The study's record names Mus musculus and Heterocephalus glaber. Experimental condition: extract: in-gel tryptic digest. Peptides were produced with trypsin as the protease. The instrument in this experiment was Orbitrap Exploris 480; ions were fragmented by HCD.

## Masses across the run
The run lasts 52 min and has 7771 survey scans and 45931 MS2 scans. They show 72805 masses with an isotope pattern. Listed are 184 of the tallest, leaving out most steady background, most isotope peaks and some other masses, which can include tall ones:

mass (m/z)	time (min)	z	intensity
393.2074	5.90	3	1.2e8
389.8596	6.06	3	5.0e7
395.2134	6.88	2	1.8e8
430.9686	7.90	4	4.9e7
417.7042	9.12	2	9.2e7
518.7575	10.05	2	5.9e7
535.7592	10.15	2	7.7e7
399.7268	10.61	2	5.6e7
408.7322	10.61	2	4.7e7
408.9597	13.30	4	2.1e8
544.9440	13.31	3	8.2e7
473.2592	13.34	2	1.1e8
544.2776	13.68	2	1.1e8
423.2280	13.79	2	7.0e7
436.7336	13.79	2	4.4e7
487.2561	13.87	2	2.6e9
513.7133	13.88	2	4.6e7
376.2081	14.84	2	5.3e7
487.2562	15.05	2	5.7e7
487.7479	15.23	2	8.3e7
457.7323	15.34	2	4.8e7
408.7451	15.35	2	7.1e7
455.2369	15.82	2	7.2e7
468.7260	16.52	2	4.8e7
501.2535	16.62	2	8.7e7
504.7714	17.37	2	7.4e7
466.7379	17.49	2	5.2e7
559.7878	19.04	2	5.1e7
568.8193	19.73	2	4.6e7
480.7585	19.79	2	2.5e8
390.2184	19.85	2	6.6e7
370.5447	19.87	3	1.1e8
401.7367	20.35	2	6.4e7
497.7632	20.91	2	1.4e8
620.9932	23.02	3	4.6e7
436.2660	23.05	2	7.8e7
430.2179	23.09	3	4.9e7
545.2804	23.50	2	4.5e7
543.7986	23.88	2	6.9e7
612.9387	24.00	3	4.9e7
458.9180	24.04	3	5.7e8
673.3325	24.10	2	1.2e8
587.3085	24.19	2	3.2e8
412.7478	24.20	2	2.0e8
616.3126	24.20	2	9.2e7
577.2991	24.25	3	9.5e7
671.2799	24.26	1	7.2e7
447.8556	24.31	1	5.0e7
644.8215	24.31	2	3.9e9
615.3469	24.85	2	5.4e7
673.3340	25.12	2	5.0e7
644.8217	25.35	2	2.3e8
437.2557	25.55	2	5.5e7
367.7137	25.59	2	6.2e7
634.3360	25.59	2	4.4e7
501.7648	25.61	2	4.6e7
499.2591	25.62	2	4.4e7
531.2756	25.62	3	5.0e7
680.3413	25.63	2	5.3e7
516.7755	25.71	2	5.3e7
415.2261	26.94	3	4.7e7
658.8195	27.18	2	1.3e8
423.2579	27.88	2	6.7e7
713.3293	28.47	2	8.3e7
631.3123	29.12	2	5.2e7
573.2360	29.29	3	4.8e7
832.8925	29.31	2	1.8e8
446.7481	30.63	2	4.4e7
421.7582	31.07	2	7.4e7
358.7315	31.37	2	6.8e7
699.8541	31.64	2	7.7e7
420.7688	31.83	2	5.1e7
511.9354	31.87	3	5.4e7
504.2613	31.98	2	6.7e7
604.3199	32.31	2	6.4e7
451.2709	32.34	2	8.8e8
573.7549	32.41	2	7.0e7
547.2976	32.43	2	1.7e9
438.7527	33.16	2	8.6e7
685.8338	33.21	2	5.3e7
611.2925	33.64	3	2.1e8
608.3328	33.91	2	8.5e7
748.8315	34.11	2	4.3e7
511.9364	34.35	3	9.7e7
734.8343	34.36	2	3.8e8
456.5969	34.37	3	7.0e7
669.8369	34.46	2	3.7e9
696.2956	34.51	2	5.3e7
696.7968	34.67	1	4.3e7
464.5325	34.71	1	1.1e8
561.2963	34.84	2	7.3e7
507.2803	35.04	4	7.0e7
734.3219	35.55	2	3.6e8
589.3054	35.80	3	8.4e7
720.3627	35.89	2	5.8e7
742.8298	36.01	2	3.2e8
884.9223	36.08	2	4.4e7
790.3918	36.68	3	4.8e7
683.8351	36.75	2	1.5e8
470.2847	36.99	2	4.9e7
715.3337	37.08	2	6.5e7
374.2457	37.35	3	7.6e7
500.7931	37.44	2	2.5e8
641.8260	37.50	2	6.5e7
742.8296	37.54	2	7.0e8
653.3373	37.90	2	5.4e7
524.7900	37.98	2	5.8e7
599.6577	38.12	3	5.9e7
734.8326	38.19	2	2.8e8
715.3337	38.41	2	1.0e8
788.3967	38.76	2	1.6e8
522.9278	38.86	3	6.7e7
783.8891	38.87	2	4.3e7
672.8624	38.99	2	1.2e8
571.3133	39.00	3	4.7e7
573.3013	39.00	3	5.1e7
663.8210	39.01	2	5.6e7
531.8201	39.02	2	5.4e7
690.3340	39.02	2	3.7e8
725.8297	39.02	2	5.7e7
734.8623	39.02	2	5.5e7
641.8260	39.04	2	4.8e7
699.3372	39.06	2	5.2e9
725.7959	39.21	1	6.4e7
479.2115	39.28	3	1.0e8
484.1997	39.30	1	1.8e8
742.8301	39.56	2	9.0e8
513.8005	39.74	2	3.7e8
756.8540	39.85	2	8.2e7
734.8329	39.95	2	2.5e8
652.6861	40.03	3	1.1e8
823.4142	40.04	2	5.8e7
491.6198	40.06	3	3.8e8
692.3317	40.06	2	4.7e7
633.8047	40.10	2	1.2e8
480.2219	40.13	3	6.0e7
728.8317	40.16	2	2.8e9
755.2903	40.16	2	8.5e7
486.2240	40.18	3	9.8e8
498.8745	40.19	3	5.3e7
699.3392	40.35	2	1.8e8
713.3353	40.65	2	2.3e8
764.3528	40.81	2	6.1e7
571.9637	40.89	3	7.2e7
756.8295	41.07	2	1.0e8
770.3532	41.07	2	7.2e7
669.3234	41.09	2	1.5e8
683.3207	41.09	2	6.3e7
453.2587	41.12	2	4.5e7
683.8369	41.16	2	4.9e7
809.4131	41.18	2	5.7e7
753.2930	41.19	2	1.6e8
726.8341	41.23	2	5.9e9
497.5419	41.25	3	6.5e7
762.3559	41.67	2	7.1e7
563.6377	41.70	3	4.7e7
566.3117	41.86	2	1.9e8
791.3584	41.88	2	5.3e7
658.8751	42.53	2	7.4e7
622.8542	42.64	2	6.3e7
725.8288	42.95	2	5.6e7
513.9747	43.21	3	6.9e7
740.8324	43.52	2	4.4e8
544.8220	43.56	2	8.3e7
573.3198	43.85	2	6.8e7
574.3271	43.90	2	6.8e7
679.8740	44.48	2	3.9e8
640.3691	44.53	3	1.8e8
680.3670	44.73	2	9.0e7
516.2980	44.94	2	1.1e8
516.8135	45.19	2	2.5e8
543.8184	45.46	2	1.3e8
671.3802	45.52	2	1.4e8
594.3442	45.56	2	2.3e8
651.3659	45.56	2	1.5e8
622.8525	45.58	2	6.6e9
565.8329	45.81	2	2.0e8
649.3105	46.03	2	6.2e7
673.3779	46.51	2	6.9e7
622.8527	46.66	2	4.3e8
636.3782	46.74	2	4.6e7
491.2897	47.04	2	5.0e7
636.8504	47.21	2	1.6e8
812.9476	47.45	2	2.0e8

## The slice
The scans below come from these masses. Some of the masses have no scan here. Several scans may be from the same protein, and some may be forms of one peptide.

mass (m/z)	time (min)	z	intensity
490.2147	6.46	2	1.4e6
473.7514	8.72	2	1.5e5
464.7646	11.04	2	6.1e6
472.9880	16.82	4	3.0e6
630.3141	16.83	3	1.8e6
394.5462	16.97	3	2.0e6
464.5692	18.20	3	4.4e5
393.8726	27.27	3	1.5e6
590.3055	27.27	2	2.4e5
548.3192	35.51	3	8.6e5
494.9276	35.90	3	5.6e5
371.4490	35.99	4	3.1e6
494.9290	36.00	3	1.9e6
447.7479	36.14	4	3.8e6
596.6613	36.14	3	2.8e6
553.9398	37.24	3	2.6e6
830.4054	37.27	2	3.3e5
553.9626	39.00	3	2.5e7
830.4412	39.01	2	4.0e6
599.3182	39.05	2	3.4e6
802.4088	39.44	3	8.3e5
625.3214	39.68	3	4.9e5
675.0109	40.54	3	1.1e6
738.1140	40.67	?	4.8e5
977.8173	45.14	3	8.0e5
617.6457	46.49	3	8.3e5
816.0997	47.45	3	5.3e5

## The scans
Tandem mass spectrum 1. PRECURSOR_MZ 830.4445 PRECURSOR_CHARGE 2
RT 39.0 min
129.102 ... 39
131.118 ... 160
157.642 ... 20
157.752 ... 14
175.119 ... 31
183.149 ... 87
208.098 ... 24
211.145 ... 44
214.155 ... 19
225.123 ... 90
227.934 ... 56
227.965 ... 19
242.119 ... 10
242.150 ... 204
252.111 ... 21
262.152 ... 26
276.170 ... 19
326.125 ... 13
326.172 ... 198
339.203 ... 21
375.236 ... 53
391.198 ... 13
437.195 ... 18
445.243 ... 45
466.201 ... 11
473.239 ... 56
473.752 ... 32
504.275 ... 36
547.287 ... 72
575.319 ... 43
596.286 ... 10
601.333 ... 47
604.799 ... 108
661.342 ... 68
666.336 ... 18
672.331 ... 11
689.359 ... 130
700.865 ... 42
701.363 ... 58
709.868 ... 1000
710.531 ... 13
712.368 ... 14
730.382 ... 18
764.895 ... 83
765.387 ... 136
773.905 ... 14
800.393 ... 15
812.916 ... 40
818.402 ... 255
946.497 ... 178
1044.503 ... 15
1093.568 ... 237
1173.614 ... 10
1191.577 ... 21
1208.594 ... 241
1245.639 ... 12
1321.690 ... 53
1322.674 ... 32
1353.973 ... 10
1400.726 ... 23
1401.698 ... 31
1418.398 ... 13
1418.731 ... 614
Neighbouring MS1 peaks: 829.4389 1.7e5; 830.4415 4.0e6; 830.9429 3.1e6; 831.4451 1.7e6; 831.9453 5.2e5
Candidate: LQPLDFKENAELSR
Match probability: 0.99
Other contenders: -
Identified fragments:
129.102 ... 39 unknown
131.118 ... 160 unknown
157.642 ... 20 unknown
157.752 ... 14 unknown
175.119 ... 31 y_1
183.149 ... 87 int. PL-CO
208.098 ... 24 unknown
211.145 ... 44 int. PL
214.155 ... 19 a_2
225.123 ... 90 b_2-NH3
227.934 ... 56 unknown
227.965 ... 19 unknown
242.119 ... 10 unknown
242.150 ... 204 b_2
252.111 ... 21 unknown
262.152 ... 26 y_2
276.170 ... 19 int. FK
326.125 ... 13 unknown
326.172 ... 198 int. PLD
339.203 ... 21 b_3
375.236 ... 53 y_3
391.198 ... 13 int. DFK
437.195 ... 18 unknown
445.243 ... 45 unknown
466.201 ... 11 unknown
473.239 ... 56 int. PLDF
473.752 ... 32 y_8 2+
504.275 ... 36 y_4
547.287 ... 72 y_9 2+
575.319 ... 43 y_5
596.286 ... 10 y_10-NH3 2+
601.333 ... 47 int. PLDFK
604.799 ... 108 y_10 2+
661.342 ... 68 y_11 2+
666.336 ... 18 unknown
672.331 ... 11 y_6-NH3
689.359 ... 130 y_6
700.865 ... 42 y_12-H2O 2+
701.363 ... 58 y_12-H2O 2+ isotope
709.868 ... 1000 y_12 2+
710.531 ... 13 unknown
712.368 ... 14 unknown
730.382 ... 18 int. PLDFKE
764.895 ... 83 y_13-H2O 2+
765.387 ... 136 y_13-NH3 2+
773.905 ... 14 y_13 2+
800.393 ... 15 y_7-H2O
812.916 ... 40 unknown
818.402 ... 255 y_7
946.497 ... 178 y_8
1044.503 ... 15 unknown
1093.568 ... 237 y_9
1173.614 ... 10 unknown
1191.577 ... 21 y_10-NH3
1208.594 ... 241 y_10
1245.639 ... 12 unknown
1321.690 ... 53 unknown
1322.674 ... 32 unknown
1353.973 ... 10 unknown
1400.726 ... 23 y_12-H2O
1401.698 ... 31 y_12-NH3
1418.398 ... 13 unknown
1418.731 ... 614 y_12

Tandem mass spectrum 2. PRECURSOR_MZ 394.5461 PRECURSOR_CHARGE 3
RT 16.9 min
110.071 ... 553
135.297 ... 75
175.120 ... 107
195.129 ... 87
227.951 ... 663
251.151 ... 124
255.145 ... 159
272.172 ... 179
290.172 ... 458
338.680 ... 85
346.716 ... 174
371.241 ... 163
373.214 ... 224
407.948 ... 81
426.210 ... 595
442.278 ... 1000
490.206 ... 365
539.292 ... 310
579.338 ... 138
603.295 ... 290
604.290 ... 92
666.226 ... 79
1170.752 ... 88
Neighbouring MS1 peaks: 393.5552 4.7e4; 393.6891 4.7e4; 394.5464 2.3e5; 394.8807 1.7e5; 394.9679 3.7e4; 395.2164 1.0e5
Candidate: RM(ox)ADLHAVPR
Match probability: 0.99
Other contenders: -
Identified fragments:
110.071 ... 553 immonium H
135.297 ... 75 unknown
175.120 ... 107 y_1
195.129 ... 87 unknown
227.951 ... 663 unknown
251.151 ... 124 int. LH
255.145 ... 159 y_2-NH3
272.172 ... 179 y_2
290.172 ... 458 y_5 2+
338.680 ... 85 unknown
346.716 ... 174 y_6 2+
371.241 ... 163 y_3
373.214 ... 224 parent-CH4SO 3+
407.948 ... 81 unknown
426.210 ... 595 b_4-CH4SO
442.278 ... 1000 y_4
490.206 ... 365 b_4
539.292 ... 310 b_5-CH4SO
579.338 ... 138 y_5
603.295 ... 290 b_5
604.290 ... 92 unknown
666.226 ... 79 unknown
1170.752 ... 88 unknown

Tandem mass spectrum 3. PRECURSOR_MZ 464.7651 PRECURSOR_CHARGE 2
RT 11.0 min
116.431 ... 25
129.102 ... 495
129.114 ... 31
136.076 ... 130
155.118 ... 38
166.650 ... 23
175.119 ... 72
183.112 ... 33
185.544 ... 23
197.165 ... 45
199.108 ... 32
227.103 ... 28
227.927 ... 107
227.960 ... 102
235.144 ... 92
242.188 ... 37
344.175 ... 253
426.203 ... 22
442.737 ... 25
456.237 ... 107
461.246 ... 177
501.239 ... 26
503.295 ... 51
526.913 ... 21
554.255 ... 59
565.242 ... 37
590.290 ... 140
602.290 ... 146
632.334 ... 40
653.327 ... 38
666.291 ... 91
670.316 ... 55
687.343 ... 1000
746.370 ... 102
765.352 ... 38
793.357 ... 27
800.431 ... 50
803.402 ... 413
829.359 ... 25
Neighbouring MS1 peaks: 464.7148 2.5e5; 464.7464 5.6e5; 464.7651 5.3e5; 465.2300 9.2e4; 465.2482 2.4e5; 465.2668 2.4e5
Candidate: KIPEATNR
Match probability: 0.99
Other contenders: -
Identified fragments:
116.431 ... 25 unknown
129.102 ... 495 unknown
129.114 ... 31 immonium R
136.076 ... 130 unknown
155.118 ... 38 unknown
166.650 ... 23 unknown
175.119 ... 72 y_1
183.112 ... 33 unknown
185.544 ... 23 unknown
197.165 ... 45 unknown
199.108 ... 32 int. PE-CO
227.103 ... 28 int. PE
227.927 ... 107 unknown
227.960 ... 102 unknown
235.144 ... 92 unknown
242.188 ... 37 b_2
344.175 ... 253 y_6 2+
426.203 ... 22 unknown
442.737 ... 25 unknown
456.237 ... 107 unknown
461.246 ... 177 y_4
501.239 ... 26 unknown
503.295 ... 51 unknown
526.913 ... 21 unknown
554.255 ... 59 unknown
565.242 ... 37 unknown
590.290 ... 140 y_5
602.290 ... 146 unknown
632.334 ... 40 unknown
653.327 ... 38 unknown
666.291 ... 91 unknown
670.316 ... 55 y_6-NH3
687.343 ... 1000 y_6
746.370 ... 102 unknown
765.352 ... 38 unknown
793.357 ... 27 unknown
800.431 ... 50 y_7
803.402 ... 413 unknown
829.359 ... 25 unknown

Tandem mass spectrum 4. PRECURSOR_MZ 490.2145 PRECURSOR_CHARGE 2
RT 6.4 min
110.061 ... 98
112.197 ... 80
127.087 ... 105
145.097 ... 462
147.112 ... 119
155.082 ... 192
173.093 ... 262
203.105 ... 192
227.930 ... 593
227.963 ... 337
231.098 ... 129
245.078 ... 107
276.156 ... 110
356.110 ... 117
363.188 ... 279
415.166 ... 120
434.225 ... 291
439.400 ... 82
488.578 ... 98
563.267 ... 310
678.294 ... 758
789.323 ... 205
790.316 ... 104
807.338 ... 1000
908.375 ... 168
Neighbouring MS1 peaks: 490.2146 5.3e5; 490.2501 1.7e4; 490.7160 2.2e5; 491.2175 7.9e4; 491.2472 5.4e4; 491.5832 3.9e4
Candidate: ATEDEASEK
Match probability: 0.99
Other contenders: -
Identified fragments:
110.061 ... 98 unknown
112.197 ... 80 unknown
127.087 ... 105 unknown
145.097 ... 462 a_2
147.112 ... 119 y_1
155.082 ... 192 b_2-H2O
173.093 ... 262 b_2
203.105 ... 192 int. TE-CO
227.930 ... 593 unknown
227.963 ... 337 unknown
231.098 ... 129 int. TE
245.078 ... 107 int. ED
276.156 ... 110 y_2
356.110 ... 117 unknown
363.188 ... 279 y_3
415.166 ... 120 unknown
434.225 ... 291 y_4
439.400 ... 82 unknown
488.578 ... 98 unknown
563.267 ... 310 y_5
678.294 ... 758 y_6
789.323 ... 205 y_7-H2O
790.316 ... 104 y_7-NH3
807.338 ... 1000 y_7
908.375 ... 168 unknown

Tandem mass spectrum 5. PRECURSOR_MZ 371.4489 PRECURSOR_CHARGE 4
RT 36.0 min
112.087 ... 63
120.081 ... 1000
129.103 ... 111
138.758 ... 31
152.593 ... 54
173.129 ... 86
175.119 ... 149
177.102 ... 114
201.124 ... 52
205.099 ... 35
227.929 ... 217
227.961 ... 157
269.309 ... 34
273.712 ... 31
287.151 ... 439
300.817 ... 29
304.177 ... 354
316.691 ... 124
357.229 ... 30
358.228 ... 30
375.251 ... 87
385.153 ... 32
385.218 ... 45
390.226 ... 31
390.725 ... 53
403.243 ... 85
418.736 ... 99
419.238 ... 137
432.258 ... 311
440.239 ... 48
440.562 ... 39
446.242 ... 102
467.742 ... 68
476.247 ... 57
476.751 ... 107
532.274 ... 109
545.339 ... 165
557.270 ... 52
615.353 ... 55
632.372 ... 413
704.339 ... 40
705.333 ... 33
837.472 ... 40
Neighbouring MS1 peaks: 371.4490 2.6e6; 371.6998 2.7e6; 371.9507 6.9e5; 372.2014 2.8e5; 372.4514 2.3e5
Candidate: FRVEDGFSLKER
Match probability: 0.99
Other contenders: -
Identified fragments:
112.087 ... 63 immonium R-NH3
120.081 ... 1000 immonium F
129.103 ... 111 unknown
138.758 ... 31 unknown
152.593 ... 54 b_2 2+
173.129 ... 86 int. SL-CO
175.119 ... 149 y_1
177.102 ... 114 int. GF-CO
201.124 ... 52 int. SL
205.099 ... 35 int. GF
227.929 ... 217 unknown
227.961 ... 157 unknown
269.309 ... 34 unknown
273.712 ... 31 unknown
287.151 ... 439 b_2-NH3
300.817 ... 29 unknown
304.177 ... 354 b_2
316.691 ... 124 y_5 2+
357.229 ... 30 unknown
358.228 ... 30 unknown
375.251 ... 87 a_3
385.153 ... 32 unknown
385.218 ... 45 int. RVE
390.226 ... 31 y_6 2+
390.725 ... 53 unknown
403.243 ... 85 b_3
418.736 ... 99 y_7 2+
419.238 ... 137 unknown
432.258 ... 311 y_3
440.239 ... 48 unknown
440.562 ... 39 unknown
446.242 ... 102 unknown
467.742 ... 68 y_8-NH3 2+
476.247 ... 57 y_8 2+
476.751 ... 107 unknown
532.274 ... 109 unknown
545.339 ... 165 y_4
557.270 ... 52 unknown
615.353 ... 55 y_5-NH3
632.372 ... 413 y_5
704.339 ... 40 b_6
705.333 ... 33 unknown
837.472 ... 40 unknown

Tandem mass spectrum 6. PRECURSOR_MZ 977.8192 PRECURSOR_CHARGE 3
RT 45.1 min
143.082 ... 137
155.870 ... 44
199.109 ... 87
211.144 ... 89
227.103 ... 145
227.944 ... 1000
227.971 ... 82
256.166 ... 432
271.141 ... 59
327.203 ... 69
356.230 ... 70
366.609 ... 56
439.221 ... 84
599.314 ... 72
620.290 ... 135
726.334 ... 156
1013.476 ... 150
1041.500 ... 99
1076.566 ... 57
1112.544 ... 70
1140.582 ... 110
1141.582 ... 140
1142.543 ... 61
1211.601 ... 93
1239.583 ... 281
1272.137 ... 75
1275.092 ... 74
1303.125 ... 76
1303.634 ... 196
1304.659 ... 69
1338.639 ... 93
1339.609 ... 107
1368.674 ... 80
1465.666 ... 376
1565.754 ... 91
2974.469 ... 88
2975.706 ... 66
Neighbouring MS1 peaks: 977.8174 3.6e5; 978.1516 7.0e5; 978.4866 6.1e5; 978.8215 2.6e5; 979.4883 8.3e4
Candidate: AALAGGTTM(ox)IIDHVVPEPESSLSEAYEK
Match probability: 0.90
Other contenders: -
Identified fragments:
143.082 ... 137 b_2
155.870 ... 44 unknown
199.109 ... 87 int. PE-CO
211.144 ... 89 unknown
227.103 ... 145 int. PE
227.944 ... 1000 unknown
227.971 ... 82 unknown
256.166 ... 432 b_3
271.141 ... 59 unknown
327.203 ... 69 b_4
356.230 ... 70 unknown
366.609 ... 56 unknown
439.221 ... 84 y_3
599.314 ... 72 unknown
620.290 ... 135 y_11 2+
726.334 ... 156 y_6
1013.476 ... 150 y_9
1041.500 ... 99 unknown
1076.566 ... 57 unknown
1112.544 ... 70 unknown
1140.582 ... 110 unknown
1141.582 ... 140 unknown
1142.543 ... 61 unknown
1211.601 ... 93 b_24 2+
1239.583 ... 281 y_11
1272.137 ... 75 unknown
1275.092 ... 74 unknown
1303.125 ... 76 y_24 2+
1303.634 ... 196 y_24 2+ isotope
1304.659 ... 69 unknown
1338.639 ... 93 y_25 2+
1339.609 ... 107 unknown
1368.674 ... 80 unknown
1465.666 ... 376 y_13
1565.754 ... 91 unknown
2974.469 ... 88 unknown
2975.706 ... 66 unknown

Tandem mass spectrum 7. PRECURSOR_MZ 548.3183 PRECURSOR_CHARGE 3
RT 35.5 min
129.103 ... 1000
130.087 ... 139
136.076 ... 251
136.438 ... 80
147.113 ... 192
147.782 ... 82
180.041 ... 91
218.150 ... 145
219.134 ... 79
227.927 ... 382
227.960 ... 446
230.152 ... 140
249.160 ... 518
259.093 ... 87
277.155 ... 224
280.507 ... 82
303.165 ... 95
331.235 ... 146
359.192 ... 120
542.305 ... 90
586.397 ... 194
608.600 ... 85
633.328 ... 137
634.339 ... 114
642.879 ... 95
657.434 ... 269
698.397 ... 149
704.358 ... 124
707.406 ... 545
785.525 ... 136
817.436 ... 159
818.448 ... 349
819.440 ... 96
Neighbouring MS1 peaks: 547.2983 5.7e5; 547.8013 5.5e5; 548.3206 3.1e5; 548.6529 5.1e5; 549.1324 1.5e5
Candidate: TKEEVEAAKAAALLAK
Match probability: 0.99
Other contenders: -
Identified fragments:
129.103 ... 1000 y_1-H2O
130.087 ... 139 y_1-NH3
136.076 ... 251 unknown
136.438 ... 80 unknown
147.113 ... 192 y_1
147.782 ... 82 unknown
180.041 ... 91 unknown
218.150 ... 145 y_2
219.134 ... 79 unknown
227.927 ... 382 unknown
227.960 ... 446 unknown
230.152 ... 140 b_2
249.160 ... 518 unknown
259.093 ... 87 unknown
277.155 ... 224 unknown
280.507 ... 82 unknown
303.165 ... 95 unknown
331.235 ... 146 y_3
359.192 ... 120 b_3
542.305 ... 90 parent-H2O 3+
586.397 ... 194 y_6
608.600 ... 85 unknown
633.328 ... 137 unknown
634.339 ... 114 unknown
642.879 ... 95 y_13 2+
657.434 ... 269 y_7
698.397 ... 149 y_14-H2O 2+
704.358 ... 124 unknown
707.406 ... 545 y_14 2+
785.525 ... 136 y_8
817.436 ... 159 unknown
818.448 ... 349 unknown
819.440 ... 96 unknown

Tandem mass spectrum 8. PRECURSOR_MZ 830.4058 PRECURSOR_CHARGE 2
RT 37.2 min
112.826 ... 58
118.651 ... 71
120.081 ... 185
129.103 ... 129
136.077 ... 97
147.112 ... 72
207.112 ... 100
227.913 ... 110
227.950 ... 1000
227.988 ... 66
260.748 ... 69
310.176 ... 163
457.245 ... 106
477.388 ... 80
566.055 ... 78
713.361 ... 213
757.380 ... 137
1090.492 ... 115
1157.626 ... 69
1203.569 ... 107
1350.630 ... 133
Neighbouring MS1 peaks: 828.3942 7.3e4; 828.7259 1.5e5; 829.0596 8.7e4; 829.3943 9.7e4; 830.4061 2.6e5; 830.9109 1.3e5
Candidate: FSPENTREELFYK
Match probability: 0.90
Other contenders: -
Identified fragments:
112.826 ... 58 unknown
118.651 ... 71 unknown
120.081 ... 185 immonium F
129.103 ... 129 y_1-H2O
136.077 ... 97 immonium Y
147.112 ... 72 y_1
207.112 ... 100 a_2
227.913 ... 110 unknown
227.950 ... 1000 unknown
227.988 ... 66 unknown
260.748 ... 69 unknown
310.176 ... 163 y_2
457.245 ... 106 y_3
477.388 ... 80 unknown
566.055 ... 78 unknown
713.361 ... 213 y_11 2+
757.380 ... 137 unknown
1090.492 ... 115 b_9
1157.626 ... 69 unknown
1203.569 ... 107 b_10
1350.630 ... 133 b_11

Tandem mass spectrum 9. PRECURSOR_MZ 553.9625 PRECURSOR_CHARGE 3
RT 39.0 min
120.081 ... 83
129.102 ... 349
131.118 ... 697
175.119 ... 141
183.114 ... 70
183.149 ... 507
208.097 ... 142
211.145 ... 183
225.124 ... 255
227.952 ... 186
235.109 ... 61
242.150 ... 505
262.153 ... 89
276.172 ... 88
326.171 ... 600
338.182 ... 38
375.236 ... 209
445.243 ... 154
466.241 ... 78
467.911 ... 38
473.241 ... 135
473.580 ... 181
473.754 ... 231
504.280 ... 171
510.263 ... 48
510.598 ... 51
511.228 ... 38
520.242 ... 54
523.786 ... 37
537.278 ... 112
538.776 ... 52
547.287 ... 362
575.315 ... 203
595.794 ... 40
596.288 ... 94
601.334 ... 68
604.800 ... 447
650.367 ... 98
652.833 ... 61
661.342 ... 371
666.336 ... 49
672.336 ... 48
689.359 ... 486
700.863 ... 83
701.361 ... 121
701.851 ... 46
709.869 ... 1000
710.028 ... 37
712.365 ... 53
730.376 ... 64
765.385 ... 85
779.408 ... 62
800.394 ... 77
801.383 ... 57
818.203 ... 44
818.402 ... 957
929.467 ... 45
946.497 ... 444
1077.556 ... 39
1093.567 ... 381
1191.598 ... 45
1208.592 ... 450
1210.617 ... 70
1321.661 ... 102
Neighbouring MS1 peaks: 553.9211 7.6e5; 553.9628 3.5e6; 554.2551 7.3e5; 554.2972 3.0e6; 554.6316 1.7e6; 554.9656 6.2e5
The same neutral mass as scan 1, in a different charge state and at about the same time. Shared peaks include that scan's y_8, y_8 2+, y_9, y_9 2+, y_10, y_10 2+, y_11 2+ and y_12 2+.
Candidate: LQPLDFKENAELSR
Match probability: 0.99
Other contenders: -
Identified fragments:
120.081 ... 83 immonium F
129.102 ... 349 unknown
131.118 ... 697 unknown
175.119 ... 141 y_1
183.114 ... 70 unknown
183.149 ... 507 int. PL-CO
208.097 ... 142 unknown
211.145 ... 183 int. PL
225.124 ... 255 b_2-NH3
227.952 ... 186 unknown
235.109 ... 61 unknown
242.150 ... 505 b_2
262.153 ... 89 y_2
276.172 ... 88 int. FK
326.171 ... 600 int. PLD
338.182 ... 38 unknown
375.236 ... 209 y_3
445.243 ... 154 unknown
466.241 ... 78 unknown
467.911 ... 38 unknown
473.241 ... 135 int. PLDF
473.580 ... 181 y_12 3+
473.754 ... 231 y_8 2+
504.280 ... 171 y_4
510.263 ... 48 unknown
510.598 ... 51 unknown
511.228 ... 38 unknown
520.242 ... 54 int. DFKE
523.786 ... 37 unknown
537.278 ... 112 unknown
538.776 ... 52 y_9-NH3 2+
547.287 ... 362 y_9 2+
575.315 ... 203 y_5
595.794 ... 40 y_10-H2O 2+
596.288 ... 94 y_10-NH3 2+
601.334 ... 68 int. PLDFK
604.800 ... 447 y_10 2+
650.367 ... 98 unknown
652.833 ... 61 y_11-NH3 2+
661.342 ... 371 y_11 2+
666.336 ... 49 unknown
672.336 ... 48 y_6-NH3
689.359 ... 486 y_6
700.863 ... 83 y_12-H2O 2+
701.361 ... 121 y_12-NH3 2+
701.851 ... 46 unknown
709.869 ... 1000 y_12 2+
710.028 ... 37 unknown
712.365 ... 53 unknown
730.376 ... 64 int. PLDFKE
765.385 ... 85 y_13-NH3 2+
779.408 ... 62 unknown
800.394 ... 77 y_7-H2O
801.383 ... 57 unknown
818.203 ... 44 unknown
818.402 ... 957 y_7
929.467 ... 45 y_8-NH3
946.497 ... 444 y_8
1077.556 ... 39 unknown
1093.567 ... 381 y_9
1191.598 ... 45 unknown
1208.592 ... 450 y_10
1210.617 ... 70 unknown
1321.661 ... 102 unknown

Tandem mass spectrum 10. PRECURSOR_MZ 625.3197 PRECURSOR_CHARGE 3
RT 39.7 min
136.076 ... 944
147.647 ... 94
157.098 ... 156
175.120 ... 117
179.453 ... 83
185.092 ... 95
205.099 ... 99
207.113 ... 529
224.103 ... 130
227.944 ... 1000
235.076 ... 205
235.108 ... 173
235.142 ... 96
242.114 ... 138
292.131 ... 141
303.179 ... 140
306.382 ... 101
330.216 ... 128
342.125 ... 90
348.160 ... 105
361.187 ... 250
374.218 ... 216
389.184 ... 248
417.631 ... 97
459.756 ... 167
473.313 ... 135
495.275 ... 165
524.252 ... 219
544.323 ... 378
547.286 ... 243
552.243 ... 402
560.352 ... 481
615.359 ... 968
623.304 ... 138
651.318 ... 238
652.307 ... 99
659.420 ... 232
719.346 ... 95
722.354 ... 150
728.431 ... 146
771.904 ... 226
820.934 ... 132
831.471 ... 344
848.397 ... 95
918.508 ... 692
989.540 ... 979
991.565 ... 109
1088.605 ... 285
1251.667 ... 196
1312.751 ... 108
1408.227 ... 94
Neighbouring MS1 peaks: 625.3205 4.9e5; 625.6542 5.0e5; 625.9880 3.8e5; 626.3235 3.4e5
Candidate: YAPSGFYVASGDVSGKLR
Match probability: 0.99
Other contenders: -
Identified fragments:
136.076 ... 944 immonium Y
147.647 ... 94 unknown
157.098 ... 156 int. PS-CO
175.120 ... 117 y_1
179.453 ... 83 unknown
185.092 ... 95 int. PS
205.099 ... 99 int. GF
207.113 ... 529 a_2
224.103 ... 130 int. PSG-H2O
227.944 ... 1000 unknown
235.076 ... 205 unknown
235.108 ... 173 b_2
235.142 ... 96 unknown
242.114 ... 138 int. PSG
292.131 ... 141 int. SGF
303.179 ... 140 unknown
306.382 ... 101 unknown
330.216 ... 128 y_6 2+
342.125 ... 90 unknown
348.160 ... 105 unknown
361.187 ... 250 unknown
374.218 ... 216 unknown
389.184 ... 248 int. PSGF
417.631 ... 97 unknown
459.756 ... 167 y_9 2+
473.313 ... 135 y_4
495.275 ... 165 y_10 2+
524.252 ... 219 unknown
544.323 ... 378 unknown
547.286 ... 243 y_16 3+
552.243 ... 402 int. PSGFY
560.352 ... 481 y_5
615.359 ... 968 unknown
623.304 ... 138 unknown
651.318 ... 238 int. PSGFYV
652.307 ... 99 unknown
659.420 ... 232 y_6
719.346 ... 95 unknown
722.354 ... 150 unknown
728.431 ... 146 unknown
771.904 ... 226 y_15 2+
820.934 ... 132 unknown
831.471 ... 344 y_8
848.397 ... 95 unknown
918.508 ... 692 y_9
989.540 ... 979 y_10
991.565 ... 109 unknown
1088.605 ... 285 y_11
1251.667 ... 196 y_12
1312.751 ... 108 unknown
1408.227 ... 94 unknown

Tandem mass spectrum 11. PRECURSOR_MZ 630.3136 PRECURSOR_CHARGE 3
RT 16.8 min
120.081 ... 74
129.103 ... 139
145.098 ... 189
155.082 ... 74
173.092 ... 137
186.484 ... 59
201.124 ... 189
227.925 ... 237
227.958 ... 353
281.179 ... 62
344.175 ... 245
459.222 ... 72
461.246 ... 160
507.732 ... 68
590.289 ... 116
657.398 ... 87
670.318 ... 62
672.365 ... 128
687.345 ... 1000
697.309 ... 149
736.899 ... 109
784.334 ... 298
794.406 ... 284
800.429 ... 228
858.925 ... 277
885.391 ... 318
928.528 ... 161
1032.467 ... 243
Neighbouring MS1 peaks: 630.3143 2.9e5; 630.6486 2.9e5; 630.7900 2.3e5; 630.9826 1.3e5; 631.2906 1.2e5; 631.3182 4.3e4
Against scan 3, the neutral mass is about 960.40 Da heavier. Recurring here: that scan's y_4, y_5, y_6, y_6 2+ and y_7.
Candidate: ATEDEASEKKIPEATNR
Match probability: 0.99
Other contenders: -
Identified fragments:
120.081 ... 74 unknown
129.103 ... 139 unknown
145.098 ... 189 a_2
155.082 ... 74 b_2-H2O
173.092 ... 137 b_2
186.484 ... 59 unknown
201.124 ... 189 unknown
227.925 ... 237 unknown
227.958 ... 353 unknown
281.179 ... 62 unknown
344.175 ... 245 y_6 2+
459.222 ... 72 unknown
461.246 ... 160 y_4
507.732 ... 68 unknown
590.289 ... 116 y_5
657.398 ... 87 unknown
670.318 ... 62 y_6-NH3
672.365 ... 128 y_12 2+
687.345 ... 1000 y_6
697.309 ... 149 unknown
736.899 ... 109 y_13 2+
784.334 ... 298 unknown
794.406 ... 284 y_14 2+
800.429 ... 228 y_7
858.925 ... 277 y_15 2+
885.391 ... 318 unknown
928.528 ... 161 y_8
1032.467 ... 243 unknown

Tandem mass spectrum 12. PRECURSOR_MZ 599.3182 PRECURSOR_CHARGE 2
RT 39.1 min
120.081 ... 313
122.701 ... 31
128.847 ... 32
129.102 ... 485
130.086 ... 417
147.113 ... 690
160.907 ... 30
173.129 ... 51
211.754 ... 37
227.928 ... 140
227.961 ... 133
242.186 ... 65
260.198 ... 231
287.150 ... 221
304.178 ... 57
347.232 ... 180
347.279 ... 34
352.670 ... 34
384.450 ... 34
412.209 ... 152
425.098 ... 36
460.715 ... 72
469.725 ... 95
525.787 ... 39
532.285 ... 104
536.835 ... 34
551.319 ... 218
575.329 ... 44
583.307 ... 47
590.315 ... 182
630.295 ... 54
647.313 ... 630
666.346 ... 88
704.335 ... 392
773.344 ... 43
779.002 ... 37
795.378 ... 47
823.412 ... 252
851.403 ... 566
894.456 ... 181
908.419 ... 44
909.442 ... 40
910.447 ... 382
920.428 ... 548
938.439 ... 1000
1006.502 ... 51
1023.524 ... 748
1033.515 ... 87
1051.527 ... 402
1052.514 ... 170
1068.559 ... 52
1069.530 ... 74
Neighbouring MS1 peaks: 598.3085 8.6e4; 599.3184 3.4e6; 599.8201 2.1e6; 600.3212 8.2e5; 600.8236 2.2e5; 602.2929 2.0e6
Relative to scan 5, this peptide measures about 285.14 Da lighter. Recurring here: scan 5's b_2 and b_6. Moved by the same mass: that scan's y_3 to 147.11 (y_1 here), y_4 to 260.20 (y_2 here), y_5 to 347.23 (y_3 here).
Candidate: FRVEDGFSLK
Match probability: 0.99
Other contenders: -
Identified fragments:
120.081 ... 313 immonium F
122.701 ... 31 unknown
128.847 ... 32 unknown
129.102 ... 485 y_1-H2O
130.086 ... 417 y_1-NH3
147.113 ... 690 y_1
160.907 ... 30 unknown
173.129 ... 51 unknown
211.754 ... 37 unknown
227.928 ... 140 unknown
227.961 ... 133 unknown
242.186 ... 65 y_2-H2O
260.198 ... 231 y_2
287.150 ... 221 b_2-NH3
304.178 ... 57 b_2
347.232 ... 180 y_3
347.279 ... 34 unknown
352.670 ... 34 b_6 2+
384.450 ... 34 unknown
412.209 ... 152 unknown
425.098 ... 36 unknown
460.715 ... 72 b_8-H2O 2+
469.725 ... 95 b_8 2+
525.787 ... 39 y_9 2+
532.285 ... 104 b_4
536.835 ... 34 unknown
551.319 ... 218 y_5
575.329 ... 44 unknown
583.307 ... 47 unknown
590.315 ... 182 parent-H2O 2+
630.295 ... 54 b_5-NH3
647.313 ... 630 b_5
666.346 ... 88 y_6
704.335 ... 392 b_6
773.344 ... 43 unknown
779.002 ... 37 unknown
795.378 ... 47 y_7
823.412 ... 252 a_7
851.403 ... 566 b_7
894.456 ... 181 y_8
908.419 ... 44 unknown
909.442 ... 40 unknown
910.447 ... 382 a_8
920.428 ... 548 b_8-H2O
938.439 ... 1000 b_8
1006.502 ... 51 unknown
1023.524 ... 748 a_9
1033.515 ... 87 b_9-H2O
1051.527 ... 402 b_9
1052.514 ... 170 unknown
1068.559 ... 52 unknown
1069.530 ... 74 unknown

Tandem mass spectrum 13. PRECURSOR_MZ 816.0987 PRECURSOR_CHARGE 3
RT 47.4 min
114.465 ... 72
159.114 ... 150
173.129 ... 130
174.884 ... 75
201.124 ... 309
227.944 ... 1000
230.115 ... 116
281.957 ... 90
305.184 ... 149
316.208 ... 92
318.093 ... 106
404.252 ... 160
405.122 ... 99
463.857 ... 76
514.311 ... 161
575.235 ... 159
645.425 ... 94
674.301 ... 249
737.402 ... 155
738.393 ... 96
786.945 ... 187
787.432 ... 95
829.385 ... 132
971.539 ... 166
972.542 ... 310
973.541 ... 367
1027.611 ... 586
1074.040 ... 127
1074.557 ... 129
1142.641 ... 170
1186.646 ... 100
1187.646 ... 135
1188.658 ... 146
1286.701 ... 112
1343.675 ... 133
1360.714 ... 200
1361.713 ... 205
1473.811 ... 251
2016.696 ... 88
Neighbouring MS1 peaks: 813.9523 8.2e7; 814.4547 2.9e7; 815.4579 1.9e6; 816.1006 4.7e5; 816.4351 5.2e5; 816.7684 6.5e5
Candidate: ISVGSDSDLVIW(diox)DPDAVKIVSAK
Match probability: 0.40
Other contenders: -
Identified fragments:
114.465 ... 72 unknown
159.114 ... 150 unknown
173.129 ... 130 a_2
174.884 ... 75 unknown
201.124 ... 309 b_2
227.944 ... 1000 unknown
230.115 ... 116 unknown
281.957 ... 90 unknown
305.184 ... 149 y_3
316.208 ... 92 unknown
318.093 ... 106 int. DSD
404.252 ... 160 y_4
405.122 ... 99 unknown
463.857 ... 76 unknown
514.311 ... 161 y_10 2+
575.235 ... 159 unknown
645.425 ... 94 y_6
674.301 ... 249 unknown
737.402 ... 155 y_13 2+
738.393 ... 96 unknown
786.945 ... 187 y_14 2+
787.432 ... 95 unknown
829.385 ... 132 unknown
971.539 ... 166 unknown
972.542 ... 310 unknown
973.541 ... 367 unknown
1027.611 ... 586 y_10
1074.040 ... 127 y_20 2+
1074.557 ... 129 unknown
1142.641 ... 170 y_11
1186.646 ... 100 unknown
1187.646 ... 135 unknown
1188.658 ... 146 unknown
1286.701 ... 112 unknown
1343.675 ... 133 y_12-NH3
1360.714 ... 200 y_12
1361.713 ... 205 y_12 isotope
1473.811 ... 251 y_13
2016.696 ... 88 unknown

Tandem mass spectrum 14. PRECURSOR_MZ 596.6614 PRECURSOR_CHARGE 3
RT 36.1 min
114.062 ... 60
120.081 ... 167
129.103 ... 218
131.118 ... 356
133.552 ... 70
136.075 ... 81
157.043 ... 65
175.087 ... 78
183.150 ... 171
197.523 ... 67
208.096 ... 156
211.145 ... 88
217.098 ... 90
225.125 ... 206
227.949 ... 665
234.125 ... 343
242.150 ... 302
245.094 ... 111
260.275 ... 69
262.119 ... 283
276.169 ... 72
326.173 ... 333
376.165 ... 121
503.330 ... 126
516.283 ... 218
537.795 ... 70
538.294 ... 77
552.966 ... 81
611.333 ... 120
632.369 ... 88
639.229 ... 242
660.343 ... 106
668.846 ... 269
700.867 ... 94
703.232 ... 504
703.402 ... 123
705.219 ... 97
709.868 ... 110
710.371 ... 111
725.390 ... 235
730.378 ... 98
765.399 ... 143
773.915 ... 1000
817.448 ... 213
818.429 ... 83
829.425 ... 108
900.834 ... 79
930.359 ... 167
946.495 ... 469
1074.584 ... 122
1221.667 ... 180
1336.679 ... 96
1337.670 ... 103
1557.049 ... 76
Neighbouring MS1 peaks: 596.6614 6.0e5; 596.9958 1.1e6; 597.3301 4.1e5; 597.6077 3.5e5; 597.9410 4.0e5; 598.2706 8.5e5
Against scan 1, this peptide measures about 128.09 Da heavier. The peaks in common include that scan's b_2. Moved by the same mass: that scan's y_3 to 503.33 (y_4 here), y_4 to 632.37 (y_5 here), y_5 to 703.40 (y_6 here), y_6 to 817.45 (y_7 here), y_7 to 946.50 (y_8 here).
Candidate: LQPLDFKENAELSRK
Match probability: 0.99
Other contenders: -
Identified fragments:
114.062 ... 60 unknown
120.081 ... 167 immonium F
129.103 ... 218 y_1-H2O
131.118 ... 356 unknown
133.552 ... 70 unknown
136.075 ... 81 unknown
157.043 ... 65 unknown
175.087 ... 78 unknown
183.150 ... 171 int. PL-CO
197.523 ... 67 unknown
208.096 ... 156 unknown
211.145 ... 88 int. PL
217.098 ... 90 unknown
225.125 ... 206 b_2-NH3
227.949 ... 665 unknown
234.125 ... 343 unknown
242.150 ... 302 b_2
245.094 ... 111 unknown
260.275 ... 69 unknown
262.119 ... 283 unknown
276.169 ... 72 int. FK
326.173 ... 333 int. PLD
376.165 ... 121 unknown
503.330 ... 126 y_4
516.283 ... 218 y_13 3+
537.795 ... 70 y_9 2+
538.294 ... 77 y_9 2+ isotope
552.966 ... 81 unknown
611.333 ... 120 y_10 2+
632.369 ... 88 y_5
639.229 ... 242 unknown
660.343 ... 106 y_11-NH3 2+
668.846 ... 269 y_11 2+
700.867 ... 94 unknown
703.232 ... 504 unknown
703.402 ... 123 y_6
705.219 ... 97 unknown
709.868 ... 110 unknown
710.371 ... 111 unknown
725.390 ... 235 y_12 2+
730.378 ... 98 int. PLDFKE
765.399 ... 143 y_13-NH3 2+
773.915 ... 1000 y_13 2+
817.448 ... 213 y_7
818.429 ... 83 unknown
829.425 ... 108 y_14-NH3 2+
900.834 ... 79 unknown
930.359 ... 167 unknown
946.495 ... 469 y_8
1074.584 ... 122 y_9
1221.667 ... 180 y_10
1336.679 ... 96 y_11
1337.670 ... 103 unknown
1557.049 ... 76 unknown

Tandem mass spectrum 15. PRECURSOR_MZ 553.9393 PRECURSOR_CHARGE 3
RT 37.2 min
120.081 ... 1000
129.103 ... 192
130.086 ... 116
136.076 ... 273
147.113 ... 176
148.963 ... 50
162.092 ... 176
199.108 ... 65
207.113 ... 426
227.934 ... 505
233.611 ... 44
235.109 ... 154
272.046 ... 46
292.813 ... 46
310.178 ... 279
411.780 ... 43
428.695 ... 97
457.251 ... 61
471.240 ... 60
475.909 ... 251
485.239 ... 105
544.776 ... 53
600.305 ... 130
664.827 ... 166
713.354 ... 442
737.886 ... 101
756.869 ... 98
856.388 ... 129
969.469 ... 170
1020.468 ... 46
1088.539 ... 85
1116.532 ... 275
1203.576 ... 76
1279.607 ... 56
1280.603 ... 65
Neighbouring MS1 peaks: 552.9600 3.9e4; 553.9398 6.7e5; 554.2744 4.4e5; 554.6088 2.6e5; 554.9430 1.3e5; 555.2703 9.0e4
The same neutral mass as scan 8, in a different charge state and at about the same time. Recurring here: that scan's b_10, y_1, y_2, y_3 and y_11 2+.
Candidate: FSPENTREELFYK
Match probability: 0.99
Other contenders: -
Identified fragments:
120.081 ... 1000 immonium F
129.103 ... 192 y_1-H2O
130.086 ... 116 y_1-NH3
136.076 ... 273 immonium Y
147.113 ... 176 y_1
148.963 ... 50 unknown
162.092 ... 176 unknown
199.108 ... 65 unknown
207.113 ... 426 a_2
227.934 ... 505 unknown
233.611 ... 44 unknown
235.109 ... 154 b_2
272.046 ... 46 unknown
292.813 ... 46 unknown
310.178 ... 279 y_2
411.780 ... 43 unknown
428.695 ... 97 unknown
457.251 ... 61 y_3
471.240 ... 60 unknown
475.909 ... 251 y_11 3+
485.239 ... 105 unknown
544.776 ... 53 unknown
600.305 ... 130 y_9 2+
664.827 ... 166 y_10 2+
713.354 ... 442 y_11 2+
737.886 ... 101 unknown
756.869 ... 98 y_12 2+
856.388 ... 129 unknown
969.469 ... 170 unknown
1020.468 ... 46 unknown
1088.539 ... 85 unknown
1116.532 ... 275 unknown
1203.576 ... 76 b_10
1279.607 ... 56 unknown
1280.603 ... 65 unknown

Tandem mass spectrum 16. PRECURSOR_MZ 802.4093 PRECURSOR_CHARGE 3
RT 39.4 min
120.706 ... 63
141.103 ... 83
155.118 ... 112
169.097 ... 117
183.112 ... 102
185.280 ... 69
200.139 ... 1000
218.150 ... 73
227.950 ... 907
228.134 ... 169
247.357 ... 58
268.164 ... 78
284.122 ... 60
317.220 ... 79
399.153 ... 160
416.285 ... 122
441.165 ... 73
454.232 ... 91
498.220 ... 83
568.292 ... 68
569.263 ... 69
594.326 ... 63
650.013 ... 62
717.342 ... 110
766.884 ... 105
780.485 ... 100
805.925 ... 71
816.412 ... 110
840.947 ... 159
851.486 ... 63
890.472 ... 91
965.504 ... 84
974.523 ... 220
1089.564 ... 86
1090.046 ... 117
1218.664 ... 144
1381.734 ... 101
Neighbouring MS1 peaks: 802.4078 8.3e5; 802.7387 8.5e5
Candidate: NIDDPAVADIYTEHAHQVVVAK
Match probability: 0.90
Other contenders: -
Identified fragments:
120.706 ... 63 unknown
141.103 ... 83 int. PA-CO
155.118 ... 112 unknown
169.097 ... 117 int. PA
183.112 ... 102 unknown
185.280 ... 69 unknown
200.139 ... 1000 a_2
218.150 ... 73 y_2
227.950 ... 907 unknown
228.134 ... 169 b_2
247.357 ... 58 unknown
268.164 ... 78 int. PAV
284.122 ... 60 unknown
317.220 ... 79 y_3
399.153 ... 160 int. DDPA
416.285 ... 122 y_4
441.165 ... 73 b_4-NH3
454.232 ... 91 int. PAVAD
498.220 ... 83 unknown
568.292 ... 68 unknown
569.263 ... 69 unknown
594.326 ... 63 unknown
650.013 ... 62 unknown
717.342 ... 110 unknown
766.884 ... 105 unknown
780.485 ... 100 y_7
805.925 ... 71 unknown
816.412 ... 110 unknown
840.947 ... 159 y_15 2+
851.486 ... 63 unknown
890.472 ... 91 y_16 2+
965.504 ... 84 y_18-H2O 2+
974.523 ... 220 y_18 2+
1089.564 ... 86 y_20 2+
1090.046 ... 117 unknown
1218.664 ... 144 y_11
1381.734 ... 101 y_12

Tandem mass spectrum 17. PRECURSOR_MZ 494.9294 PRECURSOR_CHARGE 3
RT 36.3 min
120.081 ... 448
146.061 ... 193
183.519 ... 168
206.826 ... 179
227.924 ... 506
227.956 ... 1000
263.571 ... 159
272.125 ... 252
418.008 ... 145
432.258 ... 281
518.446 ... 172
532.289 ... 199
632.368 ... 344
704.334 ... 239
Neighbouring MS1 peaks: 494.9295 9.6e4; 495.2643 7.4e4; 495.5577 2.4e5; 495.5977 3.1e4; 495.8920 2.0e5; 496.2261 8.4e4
Same neutral mass as scan 5, in a different charge state and at about the same time. Recurring here: scan 5's b_6, y_3 and y_5.
Candidate: FRVEDGFSLKER
Match probability: 0.90
Other contenders: -
Identified fragments:
120.081 ... 448 immonium F
146.061 ... 193 unknown
183.519 ... 168 unknown
206.826 ... 179 unknown
227.924 ... 506 unknown
227.956 ... 1000 unknown
263.571 ... 159 unknown
272.125 ... 252 unknown
418.008 ... 145 unknown
432.258 ... 281 y_3
518.446 ... 172 unknown
532.289 ... 199 b_4
632.368 ... 344 y_5
704.334 ... 239 b_6

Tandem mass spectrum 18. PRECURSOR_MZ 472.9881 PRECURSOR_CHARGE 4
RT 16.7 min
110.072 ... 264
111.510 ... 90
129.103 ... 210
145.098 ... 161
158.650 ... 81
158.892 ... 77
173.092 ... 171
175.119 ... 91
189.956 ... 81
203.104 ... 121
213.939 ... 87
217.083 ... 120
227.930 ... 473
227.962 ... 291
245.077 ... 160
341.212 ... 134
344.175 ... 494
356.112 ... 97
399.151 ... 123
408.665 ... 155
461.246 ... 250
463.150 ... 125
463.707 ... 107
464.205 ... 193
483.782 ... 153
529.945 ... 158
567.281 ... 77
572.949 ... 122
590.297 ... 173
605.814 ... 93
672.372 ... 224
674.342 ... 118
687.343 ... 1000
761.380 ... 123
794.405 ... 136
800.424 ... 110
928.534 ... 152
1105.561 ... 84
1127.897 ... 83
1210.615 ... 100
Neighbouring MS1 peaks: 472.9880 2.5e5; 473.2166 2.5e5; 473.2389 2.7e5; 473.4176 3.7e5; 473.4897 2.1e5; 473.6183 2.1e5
Same neutral mass as scan 11, at another charge and at about the same time. Shared peaks include scan 11's y_4, y_5, y_6, y_6 2+, y_7, y_8, y_12 2+ and y_14 2+.
Candidate: ATEDEASEKKIPEATNR
Match probability: 0.99
Other contenders: -
Identified fragments:
110.072 ... 264 unknown
111.510 ... 90 unknown
129.103 ... 210 unknown
145.098 ... 161 a_2
158.650 ... 81 unknown
158.892 ... 77 unknown
173.092 ... 171 b_2
175.119 ... 91 y_1
189.956 ... 81 unknown
203.104 ... 121 unknown
213.939 ... 87 unknown
217.083 ... 120 int. SE
227.930 ... 473 unknown
227.962 ... 291 unknown
245.077 ... 160 int. ED
341.212 ... 134 unknown
344.175 ... 494 y_6 2+
356.112 ... 97 unknown
399.151 ... 123 b_4-H2O
408.665 ... 155 unknown
461.246 ... 250 y_4
463.150 ... 125 unknown
463.707 ... 107 unknown
464.205 ... 193 unknown
483.782 ... 153 unknown
529.945 ... 158 y_14 3+
567.281 ... 77 unknown
572.949 ... 122 y_15 3+
590.297 ... 173 y_5
605.814 ... 93 unknown
672.372 ... 224 y_12 2+
674.342 ... 118 unknown
687.343 ... 1000 y_6
761.380 ... 123 unknown
794.405 ... 136 y_14 2+
800.424 ... 110 y_7
928.534 ... 152 y_8
1105.561 ... 84 unknown
1127.897 ... 83 unknown
1210.615 ... 100 unknown

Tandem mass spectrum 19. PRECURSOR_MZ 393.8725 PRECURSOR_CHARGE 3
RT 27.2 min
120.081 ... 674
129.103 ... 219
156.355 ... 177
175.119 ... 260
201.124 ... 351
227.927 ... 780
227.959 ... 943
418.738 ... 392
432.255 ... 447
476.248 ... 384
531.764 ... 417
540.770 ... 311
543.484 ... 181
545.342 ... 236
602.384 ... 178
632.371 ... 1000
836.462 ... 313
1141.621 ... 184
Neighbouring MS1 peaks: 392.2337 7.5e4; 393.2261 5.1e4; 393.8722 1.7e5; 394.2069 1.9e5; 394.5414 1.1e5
Against scan 5, the neutral mass is about 303.17 Da lighter. The peaks in common include that scan's y_1, y_3, y_4, y_5, y_7 2+ and y_8 2+.
Candidate: VEDGFSLKER
Match probability: 0.99
Other contenders: -
Identified fragments:
120.081 ... 674 immonium F
129.103 ... 219 unknown
156.355 ... 177 unknown
175.119 ... 260 y_1
201.124 ... 351 a_2
227.927 ... 780 unknown
227.959 ... 943 unknown
418.738 ... 392 y_7 2+
432.255 ... 447 y_3
476.248 ... 384 y_8 2+
531.764 ... 417 y_9-H2O 2+
540.770 ... 311 y_9 2+
543.484 ... 181 unknown
545.342 ... 236 y_4
602.384 ... 178 unknown
632.371 ... 1000 y_5
836.462 ... 313 y_7
1141.621 ... 184 unknown

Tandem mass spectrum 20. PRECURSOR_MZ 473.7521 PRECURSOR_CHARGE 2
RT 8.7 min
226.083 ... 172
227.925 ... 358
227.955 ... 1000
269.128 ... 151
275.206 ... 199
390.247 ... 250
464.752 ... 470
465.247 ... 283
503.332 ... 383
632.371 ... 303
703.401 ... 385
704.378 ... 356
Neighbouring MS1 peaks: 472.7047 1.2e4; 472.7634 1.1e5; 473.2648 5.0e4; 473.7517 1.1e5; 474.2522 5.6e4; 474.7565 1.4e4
Compared with scan 14, this peptide measures about 841.47 Da lighter. Recurring here: that scan's y_4, y_5 and y_6.
Candidate: ENAELSRK
Match probability: 0.99
Other contenders: -
Identified fragments:
226.083 ... 172 b_2-H2O
227.925 ... 358 unknown
227.955 ... 1000 unknown
269.128 ... 151 unknown
275.206 ... 199 unknown
390.247 ... 250 y_3
464.752 ... 470 parent-H2O 2+
465.247 ... 283 parent-NH3 2+
503.332 ... 383 y_4
632.371 ... 303 y_5
703.401 ... 385 y_6
704.378 ... 356 unknown

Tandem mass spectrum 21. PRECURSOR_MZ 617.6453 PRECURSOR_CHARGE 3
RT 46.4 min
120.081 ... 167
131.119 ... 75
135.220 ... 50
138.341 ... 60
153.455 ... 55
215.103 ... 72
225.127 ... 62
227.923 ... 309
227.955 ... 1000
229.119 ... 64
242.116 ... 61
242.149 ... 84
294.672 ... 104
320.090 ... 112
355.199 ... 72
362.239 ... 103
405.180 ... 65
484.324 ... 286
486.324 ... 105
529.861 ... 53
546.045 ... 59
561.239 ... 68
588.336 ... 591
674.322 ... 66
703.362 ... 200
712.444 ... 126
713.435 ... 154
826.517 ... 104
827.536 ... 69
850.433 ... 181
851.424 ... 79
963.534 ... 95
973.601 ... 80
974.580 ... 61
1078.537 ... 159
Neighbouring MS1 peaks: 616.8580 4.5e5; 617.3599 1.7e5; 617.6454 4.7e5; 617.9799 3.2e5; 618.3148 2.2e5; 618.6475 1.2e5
Candidate: LQDM(ox)GLVDLFDPEKSK
Match probability: 0.99
Other contenders: -
Identified fragments:
120.081 ... 167 immonium F
131.119 ... 75 unknown
135.220 ... 50 unknown
138.341 ... 60 unknown
153.455 ... 55 unknown
215.103 ... 72 unknown
225.127 ... 62 b_2-NH3
227.923 ... 309 unknown
227.955 ... 1000 unknown
229.119 ... 64 unknown
242.116 ... 61 unknown
242.149 ... 84 b_2
294.672 ... 104 y_5 2+
320.090 ... 112 int. DM(ox)G
355.199 ... 72 int. PEK
362.239 ... 103 y_3
405.180 ... 65 unknown
484.324 ... 286 unknown
486.324 ... 105 unknown
529.861 ... 53 unknown
546.045 ... 59 unknown
561.239 ... 68 b_5
588.336 ... 591 y_5
674.322 ... 66 b_6
703.362 ... 200 y_6
712.444 ... 126 unknown
713.435 ... 154 unknown
826.517 ... 104 unknown
827.536 ... 69 unknown
850.433 ... 181 y_7
851.424 ... 79 unknown
963.534 ... 95 y_8
973.601 ... 80 unknown
974.580 ... 61 unknown
1078.537 ... 159 y_9

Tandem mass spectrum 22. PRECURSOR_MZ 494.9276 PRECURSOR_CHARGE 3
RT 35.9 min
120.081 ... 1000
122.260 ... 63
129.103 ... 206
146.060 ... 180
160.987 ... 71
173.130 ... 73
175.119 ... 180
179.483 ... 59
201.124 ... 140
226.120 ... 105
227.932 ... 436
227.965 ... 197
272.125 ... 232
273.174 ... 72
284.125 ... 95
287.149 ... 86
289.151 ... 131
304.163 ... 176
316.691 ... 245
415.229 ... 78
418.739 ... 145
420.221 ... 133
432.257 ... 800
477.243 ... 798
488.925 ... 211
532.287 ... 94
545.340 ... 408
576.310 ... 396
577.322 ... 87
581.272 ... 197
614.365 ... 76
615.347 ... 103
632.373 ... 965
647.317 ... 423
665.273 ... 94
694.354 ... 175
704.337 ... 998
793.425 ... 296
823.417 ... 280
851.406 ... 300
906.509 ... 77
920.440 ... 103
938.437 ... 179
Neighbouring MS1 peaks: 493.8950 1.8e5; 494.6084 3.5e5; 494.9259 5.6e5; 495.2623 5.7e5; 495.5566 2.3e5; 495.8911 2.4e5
Same precursor as scan 17 and at about the same time. Shared peaks include that scan's b_4, b_6, y_3 and y_5.
Candidate: FRVEDGFSLKER
Match probability: 0.99
Other contenders: -
Identified fragments:
120.081 ... 1000 immonium F
122.260 ... 63 unknown
129.103 ... 206 unknown
146.060 ... 180 unknown
160.987 ... 71 unknown
173.130 ... 73 int. SL-CO
175.119 ... 180 y_1
179.483 ... 59 unknown
201.124 ... 140 int. SL
226.120 ... 105 unknown
227.932 ... 436 unknown
227.965 ... 197 unknown
272.125 ... 232 unknown
273.174 ... 72 y_4 2+
284.125 ... 95 unknown
287.149 ... 86 b_2-NH3
289.151 ... 131 unknown
304.163 ... 176 y_2
316.691 ... 245 y_5 2+
415.229 ... 78 y_3-NH3
418.739 ... 145 y_7 2+
420.221 ... 133 unknown
432.257 ... 800 y_3
477.243 ... 798 unknown
488.925 ... 211 parent-H2O 3+
532.287 ... 94 b_4
545.340 ... 408 y_4
576.310 ... 396 unknown
577.322 ... 87 unknown
581.272 ... 197 unknown
614.365 ... 76 y_5-H2O
615.347 ... 103 y_5-NH3
632.373 ... 965 y_5
647.317 ... 423 b_5
665.273 ... 94 unknown
694.354 ... 175 unknown
704.337 ... 998 b_6
793.425 ... 296 unknown
823.417 ... 280 a_7
851.406 ... 300 b_7
906.509 ... 77 unknown
920.440 ... 103 unknown
938.437 ... 179 b_8
Apparently also in the isolation window: SQIHDIVLVGGSTR/3 at m/z 494.61, with y_4 420.22, y_5 477.24, y_6 576.31, b_5 581.27, b_6 694.35, b_7 793.43, b_8 906.51

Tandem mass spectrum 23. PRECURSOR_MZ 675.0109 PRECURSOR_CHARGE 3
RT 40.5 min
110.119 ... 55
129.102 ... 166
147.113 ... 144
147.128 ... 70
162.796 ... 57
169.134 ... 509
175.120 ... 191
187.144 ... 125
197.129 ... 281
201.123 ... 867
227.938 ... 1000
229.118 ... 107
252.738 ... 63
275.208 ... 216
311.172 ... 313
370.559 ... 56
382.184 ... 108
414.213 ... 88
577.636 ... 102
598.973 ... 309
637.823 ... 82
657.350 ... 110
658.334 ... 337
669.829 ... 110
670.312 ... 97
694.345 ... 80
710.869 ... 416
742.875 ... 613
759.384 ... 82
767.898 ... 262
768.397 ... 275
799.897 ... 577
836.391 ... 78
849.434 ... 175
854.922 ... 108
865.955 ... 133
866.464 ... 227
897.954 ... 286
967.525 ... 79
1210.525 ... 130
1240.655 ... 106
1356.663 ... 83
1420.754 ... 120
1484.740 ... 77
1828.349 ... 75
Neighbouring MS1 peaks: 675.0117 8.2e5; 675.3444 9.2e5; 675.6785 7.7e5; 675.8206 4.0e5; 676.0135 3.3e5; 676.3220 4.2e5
Candidate: DIPVNPM(ox)C(cam)IYRFPEKK
Match probability: 0.99
Other contenders: -
Identified fragments:
110.119 ... 55 unknown
129.102 ... 166 y_1-H2O
147.113 ... 144 y_1
147.128 ... 70 unknown
162.796 ... 57 unknown
169.134 ... 509 unknown
175.120 ... 191 unknown
187.144 ... 125 unknown
197.129 ... 281 unknown
201.123 ... 867 a_2
227.938 ... 1000 unknown
229.118 ... 107 b_2
252.738 ... 63 unknown
275.208 ... 216 y_2
311.172 ... 313 int. PVN
370.559 ... 56 unknown
382.184 ... 108 unknown
414.213 ... 88 unknown
577.636 ... 102 unknown
598.973 ... 309 y_14 3+
637.823 ... 82 unknown
657.350 ... 110 unknown
658.334 ... 337 unknown
669.829 ... 110 unknown
670.312 ... 97 unknown
694.345 ... 80 y_10 2+
710.869 ... 416 unknown
742.875 ... 613 y_11 2+
759.384 ... 82 unknown
767.898 ... 262 y_12-CH4SO 2+
768.397 ... 275 y_12-CH4SO 2+ isotope
799.897 ... 577 y_12 2+
836.391 ... 78 unknown
849.434 ... 175 y_13 2+
854.922 ... 108 unknown
865.955 ... 133 y_14-CH4SO 2+
866.464 ... 227 y_14-CH4SO 2+ isotope
897.954 ... 286 y_14 2+
967.525 ... 79 y_7
1210.525 ... 130 unknown
1240.655 ... 106 y_9
1356.663 ... 83 unknown
1420.754 ... 120 unknown
1484.740 ... 77 y_11
1828.349 ... 75 unknown

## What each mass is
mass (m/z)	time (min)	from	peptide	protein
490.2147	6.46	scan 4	ATEDEASEK	Serpinc1
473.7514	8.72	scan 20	ENAELSRK	Serpinc1
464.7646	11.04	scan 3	KIPEATNR	Serpinc1
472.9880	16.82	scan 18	ATEDEASEKKIPEATNR	Serpinc1
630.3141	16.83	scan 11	ATEDEASEKKIPEATNR	Serpinc1
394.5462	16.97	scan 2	RM(ox)ADLHAVPR	Dpysl3
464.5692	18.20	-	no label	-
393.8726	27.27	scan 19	VEDGFSLKER	Serpinc1
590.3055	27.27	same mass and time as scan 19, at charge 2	VEDGFSLKER	Serpinc1
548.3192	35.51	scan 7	TKEEVEAAKAAALLAK	UBXN4
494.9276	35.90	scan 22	FRVEDGFSLKER	Serpinc1
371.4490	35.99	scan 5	FRVEDGFSLKER	Serpinc1
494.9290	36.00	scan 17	FRVEDGFSLKER	Serpinc1
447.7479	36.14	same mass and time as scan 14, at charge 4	LQPLDFKENAELSRK	Serpinc1
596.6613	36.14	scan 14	LQPLDFKENAELSRK	Serpinc1
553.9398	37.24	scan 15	FSPENTREELFYK	Serpinc1
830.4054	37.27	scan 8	FSPENTREELFYK	Serpinc1
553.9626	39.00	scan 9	LQPLDFKENAELSR	Serpinc1
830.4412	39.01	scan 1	LQPLDFKENAELSR	Serpinc1
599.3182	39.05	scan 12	FRVEDGFSLK	Serpinc1
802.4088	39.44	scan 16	NIDDPAVADIYTEHAHQVVVAK	WDR1
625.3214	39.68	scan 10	YAPSGFYVASGDVSGKLR	WDR1
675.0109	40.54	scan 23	DIPVNPM(ox)C(cam)IYRFPEKK	Serpinc1
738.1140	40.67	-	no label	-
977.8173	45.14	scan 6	AALAGGTTM(ox)IIDHVVPEPESSLSEAYEK	Dpysl3
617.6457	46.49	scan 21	LQDM(ox)GLVDLFDPEKSK	Serpinc1
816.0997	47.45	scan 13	ISVGSDSDLVIW(diox)DPDAVKIVSAK (only a guess)	Dpysl3, if the peptide is right

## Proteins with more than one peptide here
- Scans 1, 3, 4, 5, 8, 9, 11, 12, 14, 15, 17, 18, 19, 20, 21, 22 and 23: 12 peptides of Antithrombin-III (Serpinc1, A0AAX6PKN1, Heterocephalus glaber). These scans cover residues 100-132, 256-270, 315-327 and 409-436 of its 518 residues.
- Scans 2 and 6: 2 peptides of Dihydropyrimidinase-related protein 3 isoform X1 (Dpysl3, A0AAX6TJ21, Heterocephalus glaber). These scans cover residues 209-236 and 601-610 of its 684 residues. Scan 13 may belong here too.
- Scans 10 and 16: 2 peptides of WD repeat-containing protein 1 (WDR1, A0A0P6JMB0, Heterocephalus glaber). These scans cover residues 44-83 of its 606 residues.